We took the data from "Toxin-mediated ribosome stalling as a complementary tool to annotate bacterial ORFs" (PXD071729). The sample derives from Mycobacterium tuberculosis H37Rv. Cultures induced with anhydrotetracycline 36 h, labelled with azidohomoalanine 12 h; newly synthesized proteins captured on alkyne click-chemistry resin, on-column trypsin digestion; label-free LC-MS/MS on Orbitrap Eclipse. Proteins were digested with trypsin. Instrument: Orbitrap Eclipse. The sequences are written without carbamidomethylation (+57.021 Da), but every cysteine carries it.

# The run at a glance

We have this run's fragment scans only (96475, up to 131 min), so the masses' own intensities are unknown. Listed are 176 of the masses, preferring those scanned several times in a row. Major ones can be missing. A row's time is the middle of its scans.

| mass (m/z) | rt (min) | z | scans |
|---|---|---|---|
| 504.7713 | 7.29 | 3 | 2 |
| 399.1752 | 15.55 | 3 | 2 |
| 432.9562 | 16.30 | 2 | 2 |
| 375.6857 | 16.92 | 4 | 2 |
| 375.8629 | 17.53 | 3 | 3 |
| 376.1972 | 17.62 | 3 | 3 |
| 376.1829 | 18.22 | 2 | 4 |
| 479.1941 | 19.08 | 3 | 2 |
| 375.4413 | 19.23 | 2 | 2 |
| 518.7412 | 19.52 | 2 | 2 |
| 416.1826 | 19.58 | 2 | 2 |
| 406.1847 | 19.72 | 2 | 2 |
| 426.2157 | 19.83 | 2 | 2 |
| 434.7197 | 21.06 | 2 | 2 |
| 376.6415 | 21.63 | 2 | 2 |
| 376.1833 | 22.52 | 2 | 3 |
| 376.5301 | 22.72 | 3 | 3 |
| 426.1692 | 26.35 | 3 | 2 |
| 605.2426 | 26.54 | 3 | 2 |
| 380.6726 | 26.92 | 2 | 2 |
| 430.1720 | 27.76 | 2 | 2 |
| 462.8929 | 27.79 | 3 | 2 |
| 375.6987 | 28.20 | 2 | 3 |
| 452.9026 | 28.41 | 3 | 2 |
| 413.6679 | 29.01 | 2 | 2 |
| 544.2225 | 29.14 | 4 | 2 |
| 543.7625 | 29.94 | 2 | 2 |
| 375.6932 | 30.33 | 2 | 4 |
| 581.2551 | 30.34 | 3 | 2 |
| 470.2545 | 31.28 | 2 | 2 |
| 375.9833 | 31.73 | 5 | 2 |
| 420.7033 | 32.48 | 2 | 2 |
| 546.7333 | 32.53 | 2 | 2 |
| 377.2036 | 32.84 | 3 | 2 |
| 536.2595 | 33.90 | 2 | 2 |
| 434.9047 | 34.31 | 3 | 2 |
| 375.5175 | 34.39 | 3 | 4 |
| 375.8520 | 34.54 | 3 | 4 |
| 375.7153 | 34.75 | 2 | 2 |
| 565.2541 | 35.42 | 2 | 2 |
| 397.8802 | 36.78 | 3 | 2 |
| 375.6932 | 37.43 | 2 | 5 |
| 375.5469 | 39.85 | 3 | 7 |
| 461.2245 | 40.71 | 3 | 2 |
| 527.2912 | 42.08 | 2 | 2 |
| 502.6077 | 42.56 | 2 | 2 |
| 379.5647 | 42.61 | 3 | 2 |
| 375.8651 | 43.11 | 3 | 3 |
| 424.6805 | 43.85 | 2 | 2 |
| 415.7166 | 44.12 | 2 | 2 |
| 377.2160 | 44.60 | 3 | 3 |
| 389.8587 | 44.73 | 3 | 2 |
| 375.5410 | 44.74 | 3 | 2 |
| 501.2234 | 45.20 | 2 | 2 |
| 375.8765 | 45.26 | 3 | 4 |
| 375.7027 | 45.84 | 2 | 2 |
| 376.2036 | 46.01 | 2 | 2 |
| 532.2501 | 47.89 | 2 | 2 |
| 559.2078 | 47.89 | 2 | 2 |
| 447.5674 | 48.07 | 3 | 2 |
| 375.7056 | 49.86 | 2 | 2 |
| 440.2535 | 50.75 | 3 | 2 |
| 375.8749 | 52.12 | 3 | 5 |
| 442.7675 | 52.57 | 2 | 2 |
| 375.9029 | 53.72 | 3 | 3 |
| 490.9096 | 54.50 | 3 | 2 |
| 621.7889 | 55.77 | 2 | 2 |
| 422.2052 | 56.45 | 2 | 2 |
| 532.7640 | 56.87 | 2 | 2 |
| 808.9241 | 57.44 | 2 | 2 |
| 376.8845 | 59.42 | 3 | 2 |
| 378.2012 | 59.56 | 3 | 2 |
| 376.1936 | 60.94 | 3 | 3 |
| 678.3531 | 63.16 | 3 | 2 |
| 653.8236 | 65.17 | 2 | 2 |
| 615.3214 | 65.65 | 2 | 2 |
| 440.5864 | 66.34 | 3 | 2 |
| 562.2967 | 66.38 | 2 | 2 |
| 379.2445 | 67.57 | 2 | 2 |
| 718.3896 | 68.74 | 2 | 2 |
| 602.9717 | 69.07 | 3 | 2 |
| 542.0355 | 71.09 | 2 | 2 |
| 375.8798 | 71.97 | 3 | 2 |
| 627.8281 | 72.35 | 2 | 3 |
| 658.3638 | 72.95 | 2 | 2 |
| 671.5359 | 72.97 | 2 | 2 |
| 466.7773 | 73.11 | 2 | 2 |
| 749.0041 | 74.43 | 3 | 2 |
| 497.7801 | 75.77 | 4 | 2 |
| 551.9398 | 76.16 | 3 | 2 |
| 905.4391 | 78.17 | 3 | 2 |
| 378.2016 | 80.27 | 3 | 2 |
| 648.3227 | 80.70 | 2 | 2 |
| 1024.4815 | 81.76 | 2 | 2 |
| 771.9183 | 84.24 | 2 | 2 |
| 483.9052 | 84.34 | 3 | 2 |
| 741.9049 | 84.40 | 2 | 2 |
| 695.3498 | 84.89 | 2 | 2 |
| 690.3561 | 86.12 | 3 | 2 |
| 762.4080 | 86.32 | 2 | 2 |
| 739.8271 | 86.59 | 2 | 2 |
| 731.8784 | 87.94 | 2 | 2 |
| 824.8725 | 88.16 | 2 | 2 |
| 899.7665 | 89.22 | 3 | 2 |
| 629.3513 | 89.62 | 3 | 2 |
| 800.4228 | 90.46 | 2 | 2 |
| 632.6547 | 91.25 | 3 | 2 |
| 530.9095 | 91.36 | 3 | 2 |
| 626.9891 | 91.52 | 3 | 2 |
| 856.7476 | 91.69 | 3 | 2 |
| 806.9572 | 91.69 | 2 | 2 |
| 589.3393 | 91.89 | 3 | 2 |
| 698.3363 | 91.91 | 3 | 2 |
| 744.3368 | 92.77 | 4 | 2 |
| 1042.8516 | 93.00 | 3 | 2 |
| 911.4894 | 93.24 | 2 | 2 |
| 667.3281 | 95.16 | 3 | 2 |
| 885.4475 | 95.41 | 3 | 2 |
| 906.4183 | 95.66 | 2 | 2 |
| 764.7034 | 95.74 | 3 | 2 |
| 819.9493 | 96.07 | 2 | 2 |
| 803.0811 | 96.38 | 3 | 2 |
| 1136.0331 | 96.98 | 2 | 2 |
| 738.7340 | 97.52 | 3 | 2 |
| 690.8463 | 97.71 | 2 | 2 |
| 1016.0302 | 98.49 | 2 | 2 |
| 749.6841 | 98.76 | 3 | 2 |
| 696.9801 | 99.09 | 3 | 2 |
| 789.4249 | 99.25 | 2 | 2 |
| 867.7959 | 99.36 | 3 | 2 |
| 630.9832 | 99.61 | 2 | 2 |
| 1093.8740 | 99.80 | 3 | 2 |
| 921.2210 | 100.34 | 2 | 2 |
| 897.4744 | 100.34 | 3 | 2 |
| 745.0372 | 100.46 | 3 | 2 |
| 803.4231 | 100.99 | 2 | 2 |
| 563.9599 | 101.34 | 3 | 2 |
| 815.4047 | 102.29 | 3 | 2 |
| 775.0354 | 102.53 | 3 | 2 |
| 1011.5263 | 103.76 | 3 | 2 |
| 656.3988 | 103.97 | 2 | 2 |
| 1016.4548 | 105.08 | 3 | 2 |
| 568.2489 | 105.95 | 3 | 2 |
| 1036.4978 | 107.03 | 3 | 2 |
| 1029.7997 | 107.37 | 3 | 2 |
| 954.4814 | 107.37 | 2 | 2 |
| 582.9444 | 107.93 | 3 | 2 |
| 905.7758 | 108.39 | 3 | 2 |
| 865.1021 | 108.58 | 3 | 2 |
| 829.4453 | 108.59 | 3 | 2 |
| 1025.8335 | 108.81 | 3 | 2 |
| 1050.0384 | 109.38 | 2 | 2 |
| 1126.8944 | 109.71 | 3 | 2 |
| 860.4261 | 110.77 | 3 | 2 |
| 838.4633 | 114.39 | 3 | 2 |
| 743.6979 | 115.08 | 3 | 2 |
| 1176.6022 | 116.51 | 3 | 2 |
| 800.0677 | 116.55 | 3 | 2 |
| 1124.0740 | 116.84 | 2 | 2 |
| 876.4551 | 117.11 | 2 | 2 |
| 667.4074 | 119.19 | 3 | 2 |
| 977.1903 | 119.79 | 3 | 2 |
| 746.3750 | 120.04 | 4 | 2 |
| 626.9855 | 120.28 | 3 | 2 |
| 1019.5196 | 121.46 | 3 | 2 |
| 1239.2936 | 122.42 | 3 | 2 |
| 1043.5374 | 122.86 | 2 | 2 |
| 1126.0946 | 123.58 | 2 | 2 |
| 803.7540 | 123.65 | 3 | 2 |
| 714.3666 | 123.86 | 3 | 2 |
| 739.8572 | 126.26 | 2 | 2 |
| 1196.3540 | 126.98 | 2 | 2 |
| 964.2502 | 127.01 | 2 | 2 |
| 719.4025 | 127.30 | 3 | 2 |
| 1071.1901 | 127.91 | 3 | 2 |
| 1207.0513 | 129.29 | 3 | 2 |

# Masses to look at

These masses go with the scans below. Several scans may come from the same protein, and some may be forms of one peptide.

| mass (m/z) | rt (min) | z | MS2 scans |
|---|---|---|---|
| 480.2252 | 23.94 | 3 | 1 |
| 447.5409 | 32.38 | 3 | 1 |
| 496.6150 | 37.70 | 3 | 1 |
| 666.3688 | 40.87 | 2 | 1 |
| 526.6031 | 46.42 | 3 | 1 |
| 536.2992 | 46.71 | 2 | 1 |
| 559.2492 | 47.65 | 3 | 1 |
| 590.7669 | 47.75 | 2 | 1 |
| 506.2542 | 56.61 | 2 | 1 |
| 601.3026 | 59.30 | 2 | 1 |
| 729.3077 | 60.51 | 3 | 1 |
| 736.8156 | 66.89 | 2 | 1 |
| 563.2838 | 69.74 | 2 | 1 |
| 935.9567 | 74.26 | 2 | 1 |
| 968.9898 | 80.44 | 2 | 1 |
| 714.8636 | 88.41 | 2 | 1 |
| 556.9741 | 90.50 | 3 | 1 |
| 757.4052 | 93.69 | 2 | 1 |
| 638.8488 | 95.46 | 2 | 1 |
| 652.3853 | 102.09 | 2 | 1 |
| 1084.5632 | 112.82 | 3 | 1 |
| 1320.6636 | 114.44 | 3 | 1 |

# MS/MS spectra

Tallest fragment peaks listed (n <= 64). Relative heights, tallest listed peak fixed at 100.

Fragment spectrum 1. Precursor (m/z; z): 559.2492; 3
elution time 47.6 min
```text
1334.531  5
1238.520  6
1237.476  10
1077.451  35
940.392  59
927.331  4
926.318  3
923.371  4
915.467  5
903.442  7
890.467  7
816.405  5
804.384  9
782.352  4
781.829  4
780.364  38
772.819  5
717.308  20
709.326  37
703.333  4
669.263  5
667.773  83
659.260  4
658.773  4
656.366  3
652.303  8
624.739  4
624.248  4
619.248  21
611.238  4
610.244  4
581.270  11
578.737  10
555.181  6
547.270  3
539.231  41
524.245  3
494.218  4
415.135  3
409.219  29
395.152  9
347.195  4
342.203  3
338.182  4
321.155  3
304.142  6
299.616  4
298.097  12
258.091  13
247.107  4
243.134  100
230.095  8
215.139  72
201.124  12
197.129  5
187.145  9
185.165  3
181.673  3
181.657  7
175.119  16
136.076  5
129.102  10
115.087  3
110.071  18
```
Candidates, best first: {"IEVPCHCAGAGDAYR": "near certain, 99%"}
Peak identities:
- immonium H, 110.071
- immonium Y, 136.076
- y1, 175.119
- VP internal, 197.129
- a2, 215.139
- PC-CO internal, 230.095
- b2, 243.134
- PC internal, 258.091
- CH internal, 298.097
- y2-NH3, 321.155
- y2, 338.182
- b3, 342.203
- PCH internal, 395.152
- y3, 409.219
- VPCH internal, 494.218
- y4, 524.245
- y10++, 539.231
- PCHC internal, 555.181
- y5, 581.270
- y11-H2O++, 610.244
- y11++, 619.248
- y6, 652.303
- y12-H2O++, 658.773
- y12-NH3++, 659.260
- y12++, 667.773
- y7, 709.326
- y13++, 717.308
- y14-H2O++, 772.819
- y8, 780.364
- y14++, 781.829
- y9-NH3, 923.371
- y9, 940.392
- y10, 1077.451
- y11, 1237.476
- y12, 1334.531

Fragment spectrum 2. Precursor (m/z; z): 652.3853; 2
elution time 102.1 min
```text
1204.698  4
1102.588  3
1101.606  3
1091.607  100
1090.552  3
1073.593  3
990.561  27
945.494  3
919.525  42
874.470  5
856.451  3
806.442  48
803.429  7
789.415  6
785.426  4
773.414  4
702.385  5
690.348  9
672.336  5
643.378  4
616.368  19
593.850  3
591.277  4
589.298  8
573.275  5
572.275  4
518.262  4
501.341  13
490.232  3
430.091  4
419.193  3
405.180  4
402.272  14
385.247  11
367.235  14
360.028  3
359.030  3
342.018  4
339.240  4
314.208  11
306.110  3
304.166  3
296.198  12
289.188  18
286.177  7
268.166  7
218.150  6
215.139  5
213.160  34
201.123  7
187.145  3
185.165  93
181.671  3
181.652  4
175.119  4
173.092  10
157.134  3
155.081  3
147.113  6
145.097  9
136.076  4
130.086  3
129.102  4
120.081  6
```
Candidates, best first: {"VITTRSRLMAR": "near certain, 98%"}
Peak identities:
- y1, 175.119
- a2, 185.165
- IT-CO internal, 187.145
- b2, 213.160
- IT internal, 215.139
- b3-H2O, 296.198
- b3, 314.208
- y10-H2O++, 593.850
- precursor-H2O++, 643.378
- y8, 990.561
- y9-H2O, 1073.593
- y9, 1091.607
- y10, 1204.698

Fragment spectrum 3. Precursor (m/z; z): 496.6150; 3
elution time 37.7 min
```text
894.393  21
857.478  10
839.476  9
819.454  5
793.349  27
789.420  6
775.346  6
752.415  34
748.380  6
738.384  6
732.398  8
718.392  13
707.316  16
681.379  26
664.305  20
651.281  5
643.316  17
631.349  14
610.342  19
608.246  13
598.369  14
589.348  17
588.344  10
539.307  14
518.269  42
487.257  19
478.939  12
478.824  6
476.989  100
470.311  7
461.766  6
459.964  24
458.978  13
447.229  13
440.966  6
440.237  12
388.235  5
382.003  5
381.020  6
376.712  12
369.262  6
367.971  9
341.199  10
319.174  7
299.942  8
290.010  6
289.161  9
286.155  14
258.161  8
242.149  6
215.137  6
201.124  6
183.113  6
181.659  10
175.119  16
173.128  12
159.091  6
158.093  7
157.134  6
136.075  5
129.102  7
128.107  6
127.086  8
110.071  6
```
Candidates, best first: {"RVITQTGTIAQSGR": "near certain, 99%"}
Peak identities:
- y1-NH3, 158.093
- y1, 175.119
- y3, 319.174
- b6-H2O++, 341.199
- b3, 369.262
- y4, 447.229
- b4, 470.311
- y5, 518.269
- b5, 598.369
- y6, 631.349
- y7, 732.398
- y8, 789.420
- b8-H2O, 839.476
- b8, 857.478
Apparently also in the isolation window: AGIAAAVHAGR [z=2] - b3 242.149, y4 440.237, y5 539.307, y6 610.342, y7 681.379, y8 752.415

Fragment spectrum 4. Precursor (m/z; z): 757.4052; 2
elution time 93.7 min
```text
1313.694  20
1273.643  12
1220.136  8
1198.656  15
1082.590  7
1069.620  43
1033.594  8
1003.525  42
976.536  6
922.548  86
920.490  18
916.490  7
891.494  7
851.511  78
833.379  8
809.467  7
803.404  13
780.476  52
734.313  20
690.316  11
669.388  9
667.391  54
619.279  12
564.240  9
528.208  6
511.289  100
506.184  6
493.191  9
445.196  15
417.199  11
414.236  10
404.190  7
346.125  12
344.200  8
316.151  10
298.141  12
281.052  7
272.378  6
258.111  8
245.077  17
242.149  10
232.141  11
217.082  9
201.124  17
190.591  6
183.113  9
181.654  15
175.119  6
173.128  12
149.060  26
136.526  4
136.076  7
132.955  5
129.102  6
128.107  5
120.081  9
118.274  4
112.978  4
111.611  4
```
Candidates, best first: {"VTDEFAALRPPGQL": "near certain, 99%"}
Peak identities:
- immonium F, 120.081
- a2, 173.128
- b2-H2O, 183.113
- b2, 201.124
- TD internal, 217.082
- y2-H2O, 242.149
- DE internal, 245.077
- b3-H2O, 298.141
- b3, 316.151
- TDE internal, 346.125
- y4, 414.236
- a4, 417.199
- b4, 445.196
- TDEF internal, 493.191
- y5, 511.289
- y6, 667.391
- y7, 780.476
- y8, 851.511
- y9, 922.548
- b9, 1003.525
- y10, 1069.620
- y11, 1198.656
- y12, 1313.694

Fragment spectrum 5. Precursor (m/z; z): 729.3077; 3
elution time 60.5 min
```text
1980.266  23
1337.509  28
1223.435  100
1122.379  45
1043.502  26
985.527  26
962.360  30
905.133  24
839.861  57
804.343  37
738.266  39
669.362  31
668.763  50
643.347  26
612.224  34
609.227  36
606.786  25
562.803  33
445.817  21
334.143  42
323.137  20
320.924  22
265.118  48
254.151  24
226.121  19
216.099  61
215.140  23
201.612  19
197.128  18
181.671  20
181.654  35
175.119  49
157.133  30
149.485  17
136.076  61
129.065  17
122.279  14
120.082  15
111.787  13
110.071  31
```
Candidates, best first: {"TNYEAGTLLTCSHEGCGCR": "near certain, 99%"}
Peak identities:
- immonium H, 110.071
- AG internal, 129.065
- immonium Y, 136.076
- y1, 175.119
- TL-H2O internal, 197.128
- TL internal, 215.140
- b2, 216.099
- y5, 609.227
- y10++, 612.224
- y11++, 668.763
- y6, 738.266
- y14++, 804.343
- y15++, 839.861
- y8, 962.360
- y9, 1122.379
- y10, 1223.435

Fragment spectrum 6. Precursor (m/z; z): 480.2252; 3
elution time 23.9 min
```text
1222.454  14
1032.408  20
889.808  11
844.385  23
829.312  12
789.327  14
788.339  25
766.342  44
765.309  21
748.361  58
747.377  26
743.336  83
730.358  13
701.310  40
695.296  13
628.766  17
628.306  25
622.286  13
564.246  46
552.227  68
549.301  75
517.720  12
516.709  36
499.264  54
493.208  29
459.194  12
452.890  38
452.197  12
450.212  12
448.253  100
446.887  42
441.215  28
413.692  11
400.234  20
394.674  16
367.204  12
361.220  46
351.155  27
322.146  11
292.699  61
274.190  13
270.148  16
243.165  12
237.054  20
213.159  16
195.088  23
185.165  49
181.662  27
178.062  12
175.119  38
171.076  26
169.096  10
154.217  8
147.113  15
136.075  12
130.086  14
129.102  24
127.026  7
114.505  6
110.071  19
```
Candidates, best first: {"LRNDEDM(+15.99)TSSVR": "near certain, 99%"}
Peak identities:
- y1, 175.119
- y2, 274.190
- y3, 361.220
- y4, 448.253
- b4, 499.264
- y5, 549.301
- b5, 628.306
- b6, 743.336

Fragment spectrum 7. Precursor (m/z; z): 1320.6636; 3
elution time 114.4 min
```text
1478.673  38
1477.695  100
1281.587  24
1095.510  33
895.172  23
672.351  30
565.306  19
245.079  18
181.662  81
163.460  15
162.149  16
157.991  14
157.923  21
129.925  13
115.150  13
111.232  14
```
Candidates, best first: {"SALADLTPQPPSIPIISTTYESAQPVADADYWSANLR at M+1": "toss-up, 60%"}
Peak identities:
- b7, 672.351
- y9, 1095.510
- y11, 1281.587
- y13, 1477.695

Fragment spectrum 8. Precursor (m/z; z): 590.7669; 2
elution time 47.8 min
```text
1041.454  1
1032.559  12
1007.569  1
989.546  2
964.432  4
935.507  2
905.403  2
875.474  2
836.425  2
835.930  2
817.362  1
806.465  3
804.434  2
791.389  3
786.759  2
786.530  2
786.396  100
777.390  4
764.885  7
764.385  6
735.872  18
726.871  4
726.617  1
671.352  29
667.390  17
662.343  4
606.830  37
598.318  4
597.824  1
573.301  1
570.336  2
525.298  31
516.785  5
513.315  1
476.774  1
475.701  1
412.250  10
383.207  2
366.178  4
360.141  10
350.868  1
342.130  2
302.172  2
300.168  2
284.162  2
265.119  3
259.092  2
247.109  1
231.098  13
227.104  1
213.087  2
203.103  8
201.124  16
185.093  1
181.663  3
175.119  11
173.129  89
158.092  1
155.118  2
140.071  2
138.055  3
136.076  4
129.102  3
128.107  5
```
Candidates, best first: none found

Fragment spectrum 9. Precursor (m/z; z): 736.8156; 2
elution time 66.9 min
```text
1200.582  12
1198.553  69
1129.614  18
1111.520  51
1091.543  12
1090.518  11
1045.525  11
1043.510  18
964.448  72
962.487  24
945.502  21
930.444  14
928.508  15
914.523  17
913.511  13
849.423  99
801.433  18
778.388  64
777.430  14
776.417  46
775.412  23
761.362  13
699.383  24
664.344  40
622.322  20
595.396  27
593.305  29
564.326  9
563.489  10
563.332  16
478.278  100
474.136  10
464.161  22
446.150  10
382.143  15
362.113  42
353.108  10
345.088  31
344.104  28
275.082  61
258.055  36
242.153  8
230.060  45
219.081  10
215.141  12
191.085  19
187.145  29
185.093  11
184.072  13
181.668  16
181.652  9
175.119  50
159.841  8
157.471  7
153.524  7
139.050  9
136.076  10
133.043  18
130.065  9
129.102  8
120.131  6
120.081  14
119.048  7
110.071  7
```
Candidates, best first: {"CNSFDANADGFVR": "near certain, 99%"}
Peak identities:
- immonium F, 120.081
- a1, 133.043
- y1, 175.119
- b2-NH3, 258.055
- b2, 275.082
- b3-H2O, 344.104
- b3-NH3, 345.088
- b3, 362.113
- y4, 478.278
- y5, 593.305
- y6, 664.344
- y7-NH3, 761.362
- y7, 778.388
- y8, 849.423
- y9, 964.448
- y10, 1111.520
- y11, 1198.553

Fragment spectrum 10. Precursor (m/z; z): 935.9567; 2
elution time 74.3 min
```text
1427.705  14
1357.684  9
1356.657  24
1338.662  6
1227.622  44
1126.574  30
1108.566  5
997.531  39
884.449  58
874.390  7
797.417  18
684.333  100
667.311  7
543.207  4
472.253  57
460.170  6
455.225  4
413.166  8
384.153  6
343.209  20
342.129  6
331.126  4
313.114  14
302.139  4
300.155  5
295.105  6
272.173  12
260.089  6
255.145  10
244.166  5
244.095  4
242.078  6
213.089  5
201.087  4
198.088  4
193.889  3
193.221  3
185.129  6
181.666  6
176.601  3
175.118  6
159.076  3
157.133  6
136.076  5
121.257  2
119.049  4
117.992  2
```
Candidates, best first: {"LADGSAETEISIPDEAPR": "near certain, 99%"}
Peak identities:
- a2, 157.133
- SA internal, 159.076
- y1, 175.118
- b2, 185.129
- AE internal, 201.087
- PD internal, 213.089
- DGS-H2O internal, 242.078
- ADG internal, 244.095
- y2-NH3, 255.145
- DGS internal, 260.089
- y2, 272.173
- b3, 300.155
- ADGS internal, 331.126
- PDE internal, 342.129
- y3, 343.209
- PDEA internal, 413.166
- y4-NH3, 455.225
- y4, 472.253
- y6-NH3, 667.311
- y6, 684.333
- y7, 797.417
- y8, 884.449
- y9, 997.531
- y10-H2O, 1108.566
- y10, 1126.574
- y11, 1227.622
- y12-H2O, 1338.662
- y12, 1356.657
- y13, 1427.705

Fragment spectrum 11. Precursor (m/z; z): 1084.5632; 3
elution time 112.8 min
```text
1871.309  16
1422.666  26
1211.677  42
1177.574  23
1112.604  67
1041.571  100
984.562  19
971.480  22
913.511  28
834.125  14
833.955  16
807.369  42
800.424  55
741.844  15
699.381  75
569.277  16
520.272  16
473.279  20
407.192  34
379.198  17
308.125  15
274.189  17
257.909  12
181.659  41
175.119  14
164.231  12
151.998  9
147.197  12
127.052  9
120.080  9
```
Candidates, best first: {"SYGVIPDAVIGHSMGEVSAAVVAGALTPEQGLR": "very likely, 90%"}
Peak identities:
- y1, 175.119
- b3, 308.125
- a4, 379.198
- b4, 407.192
- y4, 473.279
- b5, 520.272
- y6, 699.381
- y7, 800.424
- y8, 913.511
- b20++, 971.480
- y9, 984.562
- y10, 1041.571
- y11, 1112.604
- y12, 1211.677

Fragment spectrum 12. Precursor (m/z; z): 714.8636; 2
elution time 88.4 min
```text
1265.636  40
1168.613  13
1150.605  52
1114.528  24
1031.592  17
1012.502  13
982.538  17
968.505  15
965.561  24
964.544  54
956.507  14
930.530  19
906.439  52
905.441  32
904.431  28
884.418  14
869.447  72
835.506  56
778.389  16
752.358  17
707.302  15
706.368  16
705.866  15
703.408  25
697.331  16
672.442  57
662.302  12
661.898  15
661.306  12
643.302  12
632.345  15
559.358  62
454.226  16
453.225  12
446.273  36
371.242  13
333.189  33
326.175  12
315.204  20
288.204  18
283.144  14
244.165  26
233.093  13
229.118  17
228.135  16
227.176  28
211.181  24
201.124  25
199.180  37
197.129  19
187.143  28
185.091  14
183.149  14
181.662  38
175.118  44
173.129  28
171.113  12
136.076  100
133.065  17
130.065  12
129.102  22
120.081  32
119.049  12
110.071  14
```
Candidates, best first: {"YNGEEYLILSAR at M+1": "very likely, 90%"}
Peak identities:
- immonium Y, 136.076
- y1, 175.118
- y3, 333.189
- y4, 446.273
- y5, 559.358
- y6, 672.442
- y7, 835.506
- y8, 964.544
- y10, 1150.605

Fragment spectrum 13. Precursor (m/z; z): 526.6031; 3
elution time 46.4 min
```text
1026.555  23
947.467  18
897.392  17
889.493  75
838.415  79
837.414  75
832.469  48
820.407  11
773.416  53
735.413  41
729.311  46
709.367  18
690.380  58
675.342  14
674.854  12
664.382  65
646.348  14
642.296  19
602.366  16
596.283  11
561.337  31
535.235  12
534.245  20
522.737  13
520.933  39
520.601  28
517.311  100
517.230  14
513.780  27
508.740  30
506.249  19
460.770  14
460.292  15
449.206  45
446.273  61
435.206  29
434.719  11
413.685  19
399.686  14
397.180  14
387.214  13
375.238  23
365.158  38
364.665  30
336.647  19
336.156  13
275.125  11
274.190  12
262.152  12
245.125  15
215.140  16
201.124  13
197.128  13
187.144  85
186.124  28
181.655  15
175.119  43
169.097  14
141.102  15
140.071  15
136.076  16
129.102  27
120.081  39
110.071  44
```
Candidates, best first: {"QTGQHHGPAFAALSR": "near certain, 99%"}
Peak identities:
- immonium H, 110.071
- immonium F, 120.081
- PA-CO internal, 141.102
- PA internal, 169.097
- y1, 175.119
- LS internal, 201.124
- y2-NH3, 245.125
- y2, 262.152
- HH internal, 275.125
- b6-H2O++, 336.156
- b6-NH3++, 336.647
- b7-H2O++, 364.665
- b7-NH3++, 365.158
- y3, 375.238
- b4-H2O, 397.180
- b8-NH3++, 413.685
- y4, 446.273
- b9-NH3++, 449.206
- y10++, 513.780
- y5, 517.311
- precursor-H2O+++, 520.601
- precursor-NH3+++, 520.933
- b10-NH3++, 522.737
- b5-H2O, 534.245
- b5-NH3, 535.235
- y6, 664.382
- y13++, 674.854
- b7-NH3, 729.311
- y7, 735.413
- y8, 832.469
- y9, 889.493
- b9-NH3, 897.392
- y10, 1026.555

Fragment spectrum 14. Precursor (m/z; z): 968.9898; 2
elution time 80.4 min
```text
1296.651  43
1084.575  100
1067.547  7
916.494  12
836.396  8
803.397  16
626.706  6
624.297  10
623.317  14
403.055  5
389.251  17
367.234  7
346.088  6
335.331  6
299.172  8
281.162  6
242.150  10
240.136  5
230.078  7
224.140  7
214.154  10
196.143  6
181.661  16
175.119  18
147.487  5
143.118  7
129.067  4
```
Candidates, best first: {"QLGLNDPDPALNNADTIR": "very likely, 90%"}
Peak identities:
- y1, 175.119
- a2, 214.154
- b2-H2O, 224.140
- ND internal, 230.078
- b2, 242.150
- b3-H2O, 281.162
- b3, 299.172
- y3, 389.251
- b6-H2O, 623.317
- b6-NH3, 624.297
- y7, 803.397
- y8, 916.494
- y10-NH3, 1067.547
- y10, 1084.575
- y12, 1296.651

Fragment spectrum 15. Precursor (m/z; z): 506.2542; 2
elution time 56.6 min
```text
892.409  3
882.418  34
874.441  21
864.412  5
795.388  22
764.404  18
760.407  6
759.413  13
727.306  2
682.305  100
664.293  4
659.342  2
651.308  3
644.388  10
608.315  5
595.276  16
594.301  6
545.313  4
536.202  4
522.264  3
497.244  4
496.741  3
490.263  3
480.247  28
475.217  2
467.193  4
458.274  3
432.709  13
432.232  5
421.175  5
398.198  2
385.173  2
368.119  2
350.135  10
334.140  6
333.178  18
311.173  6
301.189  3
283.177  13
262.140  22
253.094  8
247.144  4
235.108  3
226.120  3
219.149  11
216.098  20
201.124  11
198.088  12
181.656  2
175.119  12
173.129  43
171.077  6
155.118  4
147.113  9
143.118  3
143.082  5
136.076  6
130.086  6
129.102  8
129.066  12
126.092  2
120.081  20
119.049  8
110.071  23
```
Candidates, best first: {"HDDVIAWR": "near certain, 99%"}
Peak identities:
- immonium H, 110.071
- y1, 175.119
- b2, 253.094
- b3, 368.119
- y3, 432.232
- b4, 467.193
- precursor-H2O++, 497.244
- y4, 545.313
- y5, 644.388
- b6, 651.308
- y6, 759.413
- y7, 874.441
Apparently also in the isolation window: GASLSDFADK [z=2] - b2 129.066, y1 147.113, b3 216.098, y2 262.140, y3 333.178, y4 480.247, y5 595.276, y6 682.305, y7 795.388, y8 882.418

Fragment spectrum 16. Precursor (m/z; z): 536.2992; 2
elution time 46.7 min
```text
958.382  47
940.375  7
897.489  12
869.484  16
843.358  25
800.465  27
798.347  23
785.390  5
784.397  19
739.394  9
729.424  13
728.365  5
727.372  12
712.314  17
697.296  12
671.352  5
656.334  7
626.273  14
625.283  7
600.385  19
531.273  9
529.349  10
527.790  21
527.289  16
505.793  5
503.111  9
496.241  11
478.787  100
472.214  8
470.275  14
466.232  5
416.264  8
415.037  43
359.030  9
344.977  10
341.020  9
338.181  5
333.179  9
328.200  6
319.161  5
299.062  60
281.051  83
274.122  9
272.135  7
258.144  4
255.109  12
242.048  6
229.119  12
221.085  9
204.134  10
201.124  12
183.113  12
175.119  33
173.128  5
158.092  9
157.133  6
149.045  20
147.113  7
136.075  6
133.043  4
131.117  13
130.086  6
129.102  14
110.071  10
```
Candidates, best first: {"DRAEAIAGLR": "near certain, 99%"}
Peak identities:
- y1-NH3, 158.092
- y1, 175.119
- b2-NH3, 255.109
- b2, 272.135
- y3-NH3, 328.200
- y4, 416.264
- y9-NH3++, 470.275
- b4, 472.214
- y9++, 478.787
- precursor-H2O++, 527.289
- precursor-NH3++, 527.790
- y5, 529.349
- y6, 600.385
- b6, 656.334
- b7, 727.372
- y7, 729.424
- b8, 784.397
- y8, 800.465
- a9, 869.484
- b9, 897.489
Apparently also in the isolation window: IDMSEYGEK [z=2] - y1 147.113, b2 229.119, y3 333.179, y4 496.241, y5 625.283, y6 712.314, y7 843.358, y8 958.382

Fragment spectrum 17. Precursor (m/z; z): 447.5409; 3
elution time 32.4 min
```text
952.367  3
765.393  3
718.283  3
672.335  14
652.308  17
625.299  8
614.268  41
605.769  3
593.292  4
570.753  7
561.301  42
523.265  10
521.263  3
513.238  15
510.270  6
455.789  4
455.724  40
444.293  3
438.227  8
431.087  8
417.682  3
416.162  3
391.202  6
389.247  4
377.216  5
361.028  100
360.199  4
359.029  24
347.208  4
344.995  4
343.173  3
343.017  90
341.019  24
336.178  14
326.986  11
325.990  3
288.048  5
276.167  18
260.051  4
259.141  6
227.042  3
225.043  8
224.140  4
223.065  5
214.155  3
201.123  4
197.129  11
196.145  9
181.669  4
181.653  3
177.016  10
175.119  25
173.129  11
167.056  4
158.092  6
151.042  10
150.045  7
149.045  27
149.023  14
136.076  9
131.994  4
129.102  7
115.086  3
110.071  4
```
Candidates, best first: {"LSDDERDYATR": "near certain, 99%"}
Peak identities:
- immonium Y, 136.076
- y1-NH3, 158.092
- a2, 173.129
- y1, 175.119
- b2, 201.123
- y2-NH3, 259.141
- y2, 276.167
- y3, 347.208
- y6++, 391.202
- y7++, 455.724
- y4, 510.270
- y8++, 513.238
- y9++, 570.753
- y10++, 614.268
- y5, 625.299

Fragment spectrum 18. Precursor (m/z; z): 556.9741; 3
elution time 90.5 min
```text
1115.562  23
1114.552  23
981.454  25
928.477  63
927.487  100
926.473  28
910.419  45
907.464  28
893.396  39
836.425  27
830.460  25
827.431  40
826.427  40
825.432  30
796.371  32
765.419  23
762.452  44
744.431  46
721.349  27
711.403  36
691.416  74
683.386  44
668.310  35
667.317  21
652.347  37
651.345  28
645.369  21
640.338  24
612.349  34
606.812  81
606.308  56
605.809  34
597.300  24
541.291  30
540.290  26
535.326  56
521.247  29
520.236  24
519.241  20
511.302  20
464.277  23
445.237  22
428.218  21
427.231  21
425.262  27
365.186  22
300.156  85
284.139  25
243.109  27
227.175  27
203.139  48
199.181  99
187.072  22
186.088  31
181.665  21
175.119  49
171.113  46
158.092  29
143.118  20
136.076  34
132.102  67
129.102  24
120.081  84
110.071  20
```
Candidates, best first: {"TNIGHLEAAAGVAGFIK": "very likely, 90%"}
Peak identities:
- immonium H, 110.071
- immonium F, 120.081
- y1-H2O, 129.102
- y5, 535.326
- y7, 691.416
- y8, 762.452
- b8, 836.425
- b9, 907.464
Apparently also in the isolation window: VPVYTIAPFATGGLHK [z=3] - y5 511.302, y6 612.349, y7 683.386, b7 744.431

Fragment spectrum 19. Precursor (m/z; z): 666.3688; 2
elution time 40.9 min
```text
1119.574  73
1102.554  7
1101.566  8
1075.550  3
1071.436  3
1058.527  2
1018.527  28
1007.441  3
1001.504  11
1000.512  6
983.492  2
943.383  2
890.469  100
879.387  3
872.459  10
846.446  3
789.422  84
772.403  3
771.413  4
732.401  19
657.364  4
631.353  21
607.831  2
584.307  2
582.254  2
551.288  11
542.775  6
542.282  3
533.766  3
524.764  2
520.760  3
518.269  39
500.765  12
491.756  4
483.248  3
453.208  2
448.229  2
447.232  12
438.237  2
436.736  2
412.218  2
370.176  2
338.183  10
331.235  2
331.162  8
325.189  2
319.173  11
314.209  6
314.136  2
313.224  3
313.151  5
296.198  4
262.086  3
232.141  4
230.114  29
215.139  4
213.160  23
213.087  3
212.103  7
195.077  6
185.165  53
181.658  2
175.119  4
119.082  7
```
Compared with scan 3, the neutral mass is about 156.10 Da lighter. Shared peaks include scan 3's y1, y3, y4, y5, y6, y7 and y8. Moved by the same mass: that scan's b3 to 213.160 (b2 here), b4 to 314.209 (b3 here).
Candidates, best first: {"VITQTGTIAQSGR": "near certain, 99%"}
Peak identities:
- y1, 175.119
- a2, 185.165
- TQ-H2O internal, 212.103
- b2, 213.160
- IT internal, 215.139
- TQ internal, 230.114
- y2, 232.141
- b3-H2O, 296.198
- TQT-H2O internal, 313.151
- b3, 314.209
- y3, 319.173
- TQT internal, 331.162
- y9-H2O++, 436.736
- y4, 447.232
- y10-H2O++, 500.765
- y5, 518.269
- y11-H2O++, 551.288
- y12-H2O++, 607.831
- y6, 631.353
- precursor-H2O++, 657.364
- y7, 732.401
- y8-H2O, 771.413
- y8-NH3, 772.403
- y8, 789.422
- y9-H2O, 872.459
- y9, 890.469
- y10-H2O, 1000.512
- y10-NH3, 1001.504
- y10, 1018.527
- y11-H2O, 1101.566
- y11-NH3, 1102.554
- y11, 1119.574
Apparently also in the isolation window: NM(+15.99)QDM(+15.99)VEDYR [z=2] - b2 262.086, y2 338.183, y3 453.208, y4 582.254, y7 943.383, y8 1071.436

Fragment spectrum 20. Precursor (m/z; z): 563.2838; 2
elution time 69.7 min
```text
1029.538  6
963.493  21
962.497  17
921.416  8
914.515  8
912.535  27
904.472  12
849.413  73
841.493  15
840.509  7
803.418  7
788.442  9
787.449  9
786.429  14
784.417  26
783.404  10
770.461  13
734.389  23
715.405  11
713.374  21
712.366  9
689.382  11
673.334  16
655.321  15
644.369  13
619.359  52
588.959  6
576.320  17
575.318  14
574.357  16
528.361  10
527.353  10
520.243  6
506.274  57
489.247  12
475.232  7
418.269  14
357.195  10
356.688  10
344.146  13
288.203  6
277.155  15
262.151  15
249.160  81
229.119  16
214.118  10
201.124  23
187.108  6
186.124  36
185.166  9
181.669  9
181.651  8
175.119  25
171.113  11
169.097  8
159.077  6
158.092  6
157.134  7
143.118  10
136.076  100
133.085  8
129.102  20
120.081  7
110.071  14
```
Candidates, best first: {"YLDDLPAYR": "near certain, 99%"}
Peak identities:
- immonium Y, 136.076
- y1-NH3, 158.092
- PA internal, 169.097
- y1, 175.119
- LD-CO internal, 201.124
- LD internal, 229.119
- a2, 249.160
- b2, 277.155
- LDD internal, 344.146
- y4-NH3, 489.247
- y4, 506.274
- y5, 619.359
- y6, 734.389
- y7, 849.413
- y8, 962.497

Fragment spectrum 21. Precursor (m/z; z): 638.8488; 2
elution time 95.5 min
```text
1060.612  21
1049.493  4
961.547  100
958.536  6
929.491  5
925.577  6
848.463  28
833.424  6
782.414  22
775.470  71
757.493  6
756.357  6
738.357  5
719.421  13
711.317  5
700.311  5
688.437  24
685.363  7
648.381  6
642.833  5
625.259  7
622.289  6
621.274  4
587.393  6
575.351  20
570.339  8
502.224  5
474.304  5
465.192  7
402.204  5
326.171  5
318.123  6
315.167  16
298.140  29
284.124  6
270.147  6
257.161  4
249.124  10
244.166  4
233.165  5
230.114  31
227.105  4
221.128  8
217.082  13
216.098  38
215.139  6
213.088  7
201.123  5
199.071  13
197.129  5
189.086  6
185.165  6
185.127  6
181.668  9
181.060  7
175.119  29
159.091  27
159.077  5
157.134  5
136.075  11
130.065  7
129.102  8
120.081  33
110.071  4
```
Candidates, best first: {"DTVWSITTVVR": "near certain, 99%"}
Peak identities:
- immonium W, 159.091
- y1, 175.119
- a2, 189.086
- IT-H2O internal, 197.129
- b2-H2O, 199.071
- TV internal, 201.123
- IT internal, 215.139
- b2, 217.082
- y2-NH3, 257.161
- b3-H2O, 298.140
- y4, 474.304
- y5, 575.351
- y6, 688.437
- y7, 775.470
- y8, 961.547
- y9, 1060.612

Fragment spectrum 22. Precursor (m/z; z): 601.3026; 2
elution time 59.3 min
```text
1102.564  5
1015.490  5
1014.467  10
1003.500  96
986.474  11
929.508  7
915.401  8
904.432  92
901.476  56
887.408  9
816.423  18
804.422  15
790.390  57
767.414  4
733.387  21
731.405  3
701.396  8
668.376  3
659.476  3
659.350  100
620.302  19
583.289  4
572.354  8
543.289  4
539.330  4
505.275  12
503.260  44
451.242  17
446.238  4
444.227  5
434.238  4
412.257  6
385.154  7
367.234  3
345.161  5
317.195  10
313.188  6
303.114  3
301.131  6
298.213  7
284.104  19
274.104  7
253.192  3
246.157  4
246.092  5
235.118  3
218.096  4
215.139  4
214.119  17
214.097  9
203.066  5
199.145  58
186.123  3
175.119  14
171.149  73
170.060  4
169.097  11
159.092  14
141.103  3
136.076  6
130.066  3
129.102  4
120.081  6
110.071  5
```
Candidates, best first: {"WNPAIDASATR": "near certain, 99%"}
Peak identities:
- immonium W, 159.092
- y1, 175.119
- b2-NH3, 284.104
- b2, 301.131
- y4, 434.238
- y9++, 451.242
- y5, 505.275
- y6, 620.302
- y7, 733.387
- y8, 804.422
- y9, 901.476
Apparently also in the isolation window: VVVNMGVGEAAR [z=2] - b2 199.145, y2 246.157, b3 298.213, y3 317.195, b4 412.257, y4 446.238, y5 503.260, y7 659.350, y8 790.390, y9 904.432, y10 1003.500

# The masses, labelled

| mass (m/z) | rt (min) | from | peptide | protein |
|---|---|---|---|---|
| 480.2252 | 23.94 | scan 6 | LRNDEDM(+15.99)TSSVR | Conserved protein (O06597) |
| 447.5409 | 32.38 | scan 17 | LSDDERDYATR | nrdB |
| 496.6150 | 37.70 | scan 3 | RVITQTGTIAQSGR | Conserved protein (O06597) |
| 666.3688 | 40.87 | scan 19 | VITQTGTIAQSGR | Conserved protein (O06597) |
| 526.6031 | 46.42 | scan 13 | QTGQHHGPAFAALSR | ppsD |
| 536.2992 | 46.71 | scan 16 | DRAEAIAGLR | ppsD |
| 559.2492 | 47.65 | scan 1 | IEVPCHCAGAGDAYR | mymT |
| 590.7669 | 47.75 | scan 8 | no label | - |
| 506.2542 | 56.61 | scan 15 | HDDVIAWR | ppsD |
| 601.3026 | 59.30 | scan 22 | WNPAIDASATR | ppsD |
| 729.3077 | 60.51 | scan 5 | TNYEAGTLLTCSHEGCGCR | mymT |
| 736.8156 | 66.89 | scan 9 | CNSFDANADGFVR | ppsD |
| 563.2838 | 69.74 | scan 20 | YLDDLPAYR | nrdB |
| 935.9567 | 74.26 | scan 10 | LADGSAETEISIPDEAPR | ppsD |
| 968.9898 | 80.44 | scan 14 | QLGLNDPDPALNNADTIR | ppsD |
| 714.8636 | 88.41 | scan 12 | YNGEEYLILSAR at M+1 | groES |
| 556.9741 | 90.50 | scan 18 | TNIGHLEAAAGVAGFIK | ppsD |
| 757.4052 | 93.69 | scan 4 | VTDEFAALRPPGQL | Conserved protein (O06597) |
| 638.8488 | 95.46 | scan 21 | DTVWSITTVVR | ppsD |
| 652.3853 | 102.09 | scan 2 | VITTRSRLMAR | ppsD |
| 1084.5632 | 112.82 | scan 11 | SYGVIPDAVIGHSMGEVSAAVVAGALTPEQGLR | ppsD |
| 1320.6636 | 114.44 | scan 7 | SALADLTPQPPSIPIISTTYESAQPVADADYWSANLR at M+1 (uncertain) | ppsD, if the peptide is right |

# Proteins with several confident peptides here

- Scans 1 and 5: 2 peptides of Metallothionein (mymT, P9WK09). These scans cover residues 7-25 and 28-42 of its 53 residues.
- Scans 2, 9, 10, 11, 13, 14, 15, 16, 18, 21 and 22: 11 peptides of Phenolphthiocerol/phthiocerol polyketide synthase subunit D (ppsD, P9WQE3). These scans cover residues 258-270, 379-395, 414-424, 533-542, 642-685, 1064-1078, 1082-1099, 1315-1325, 1405-1412 and 1784-1801 of its 1827 residues. Scan 7 may belong here too.
- Scans 3, 4, 6 and 19: 4 peptides of Conserved protein (Rv1593c, O06597). These scans cover residues 54-65, 192-205 and 223-236 of its 236 residues.
- Scans 17 and 20: 2 peptides of R2-like ligand binding oxidase (nrdB, P9WH69). These scans cover residues 49-59 and 124-132 of its 314 residues.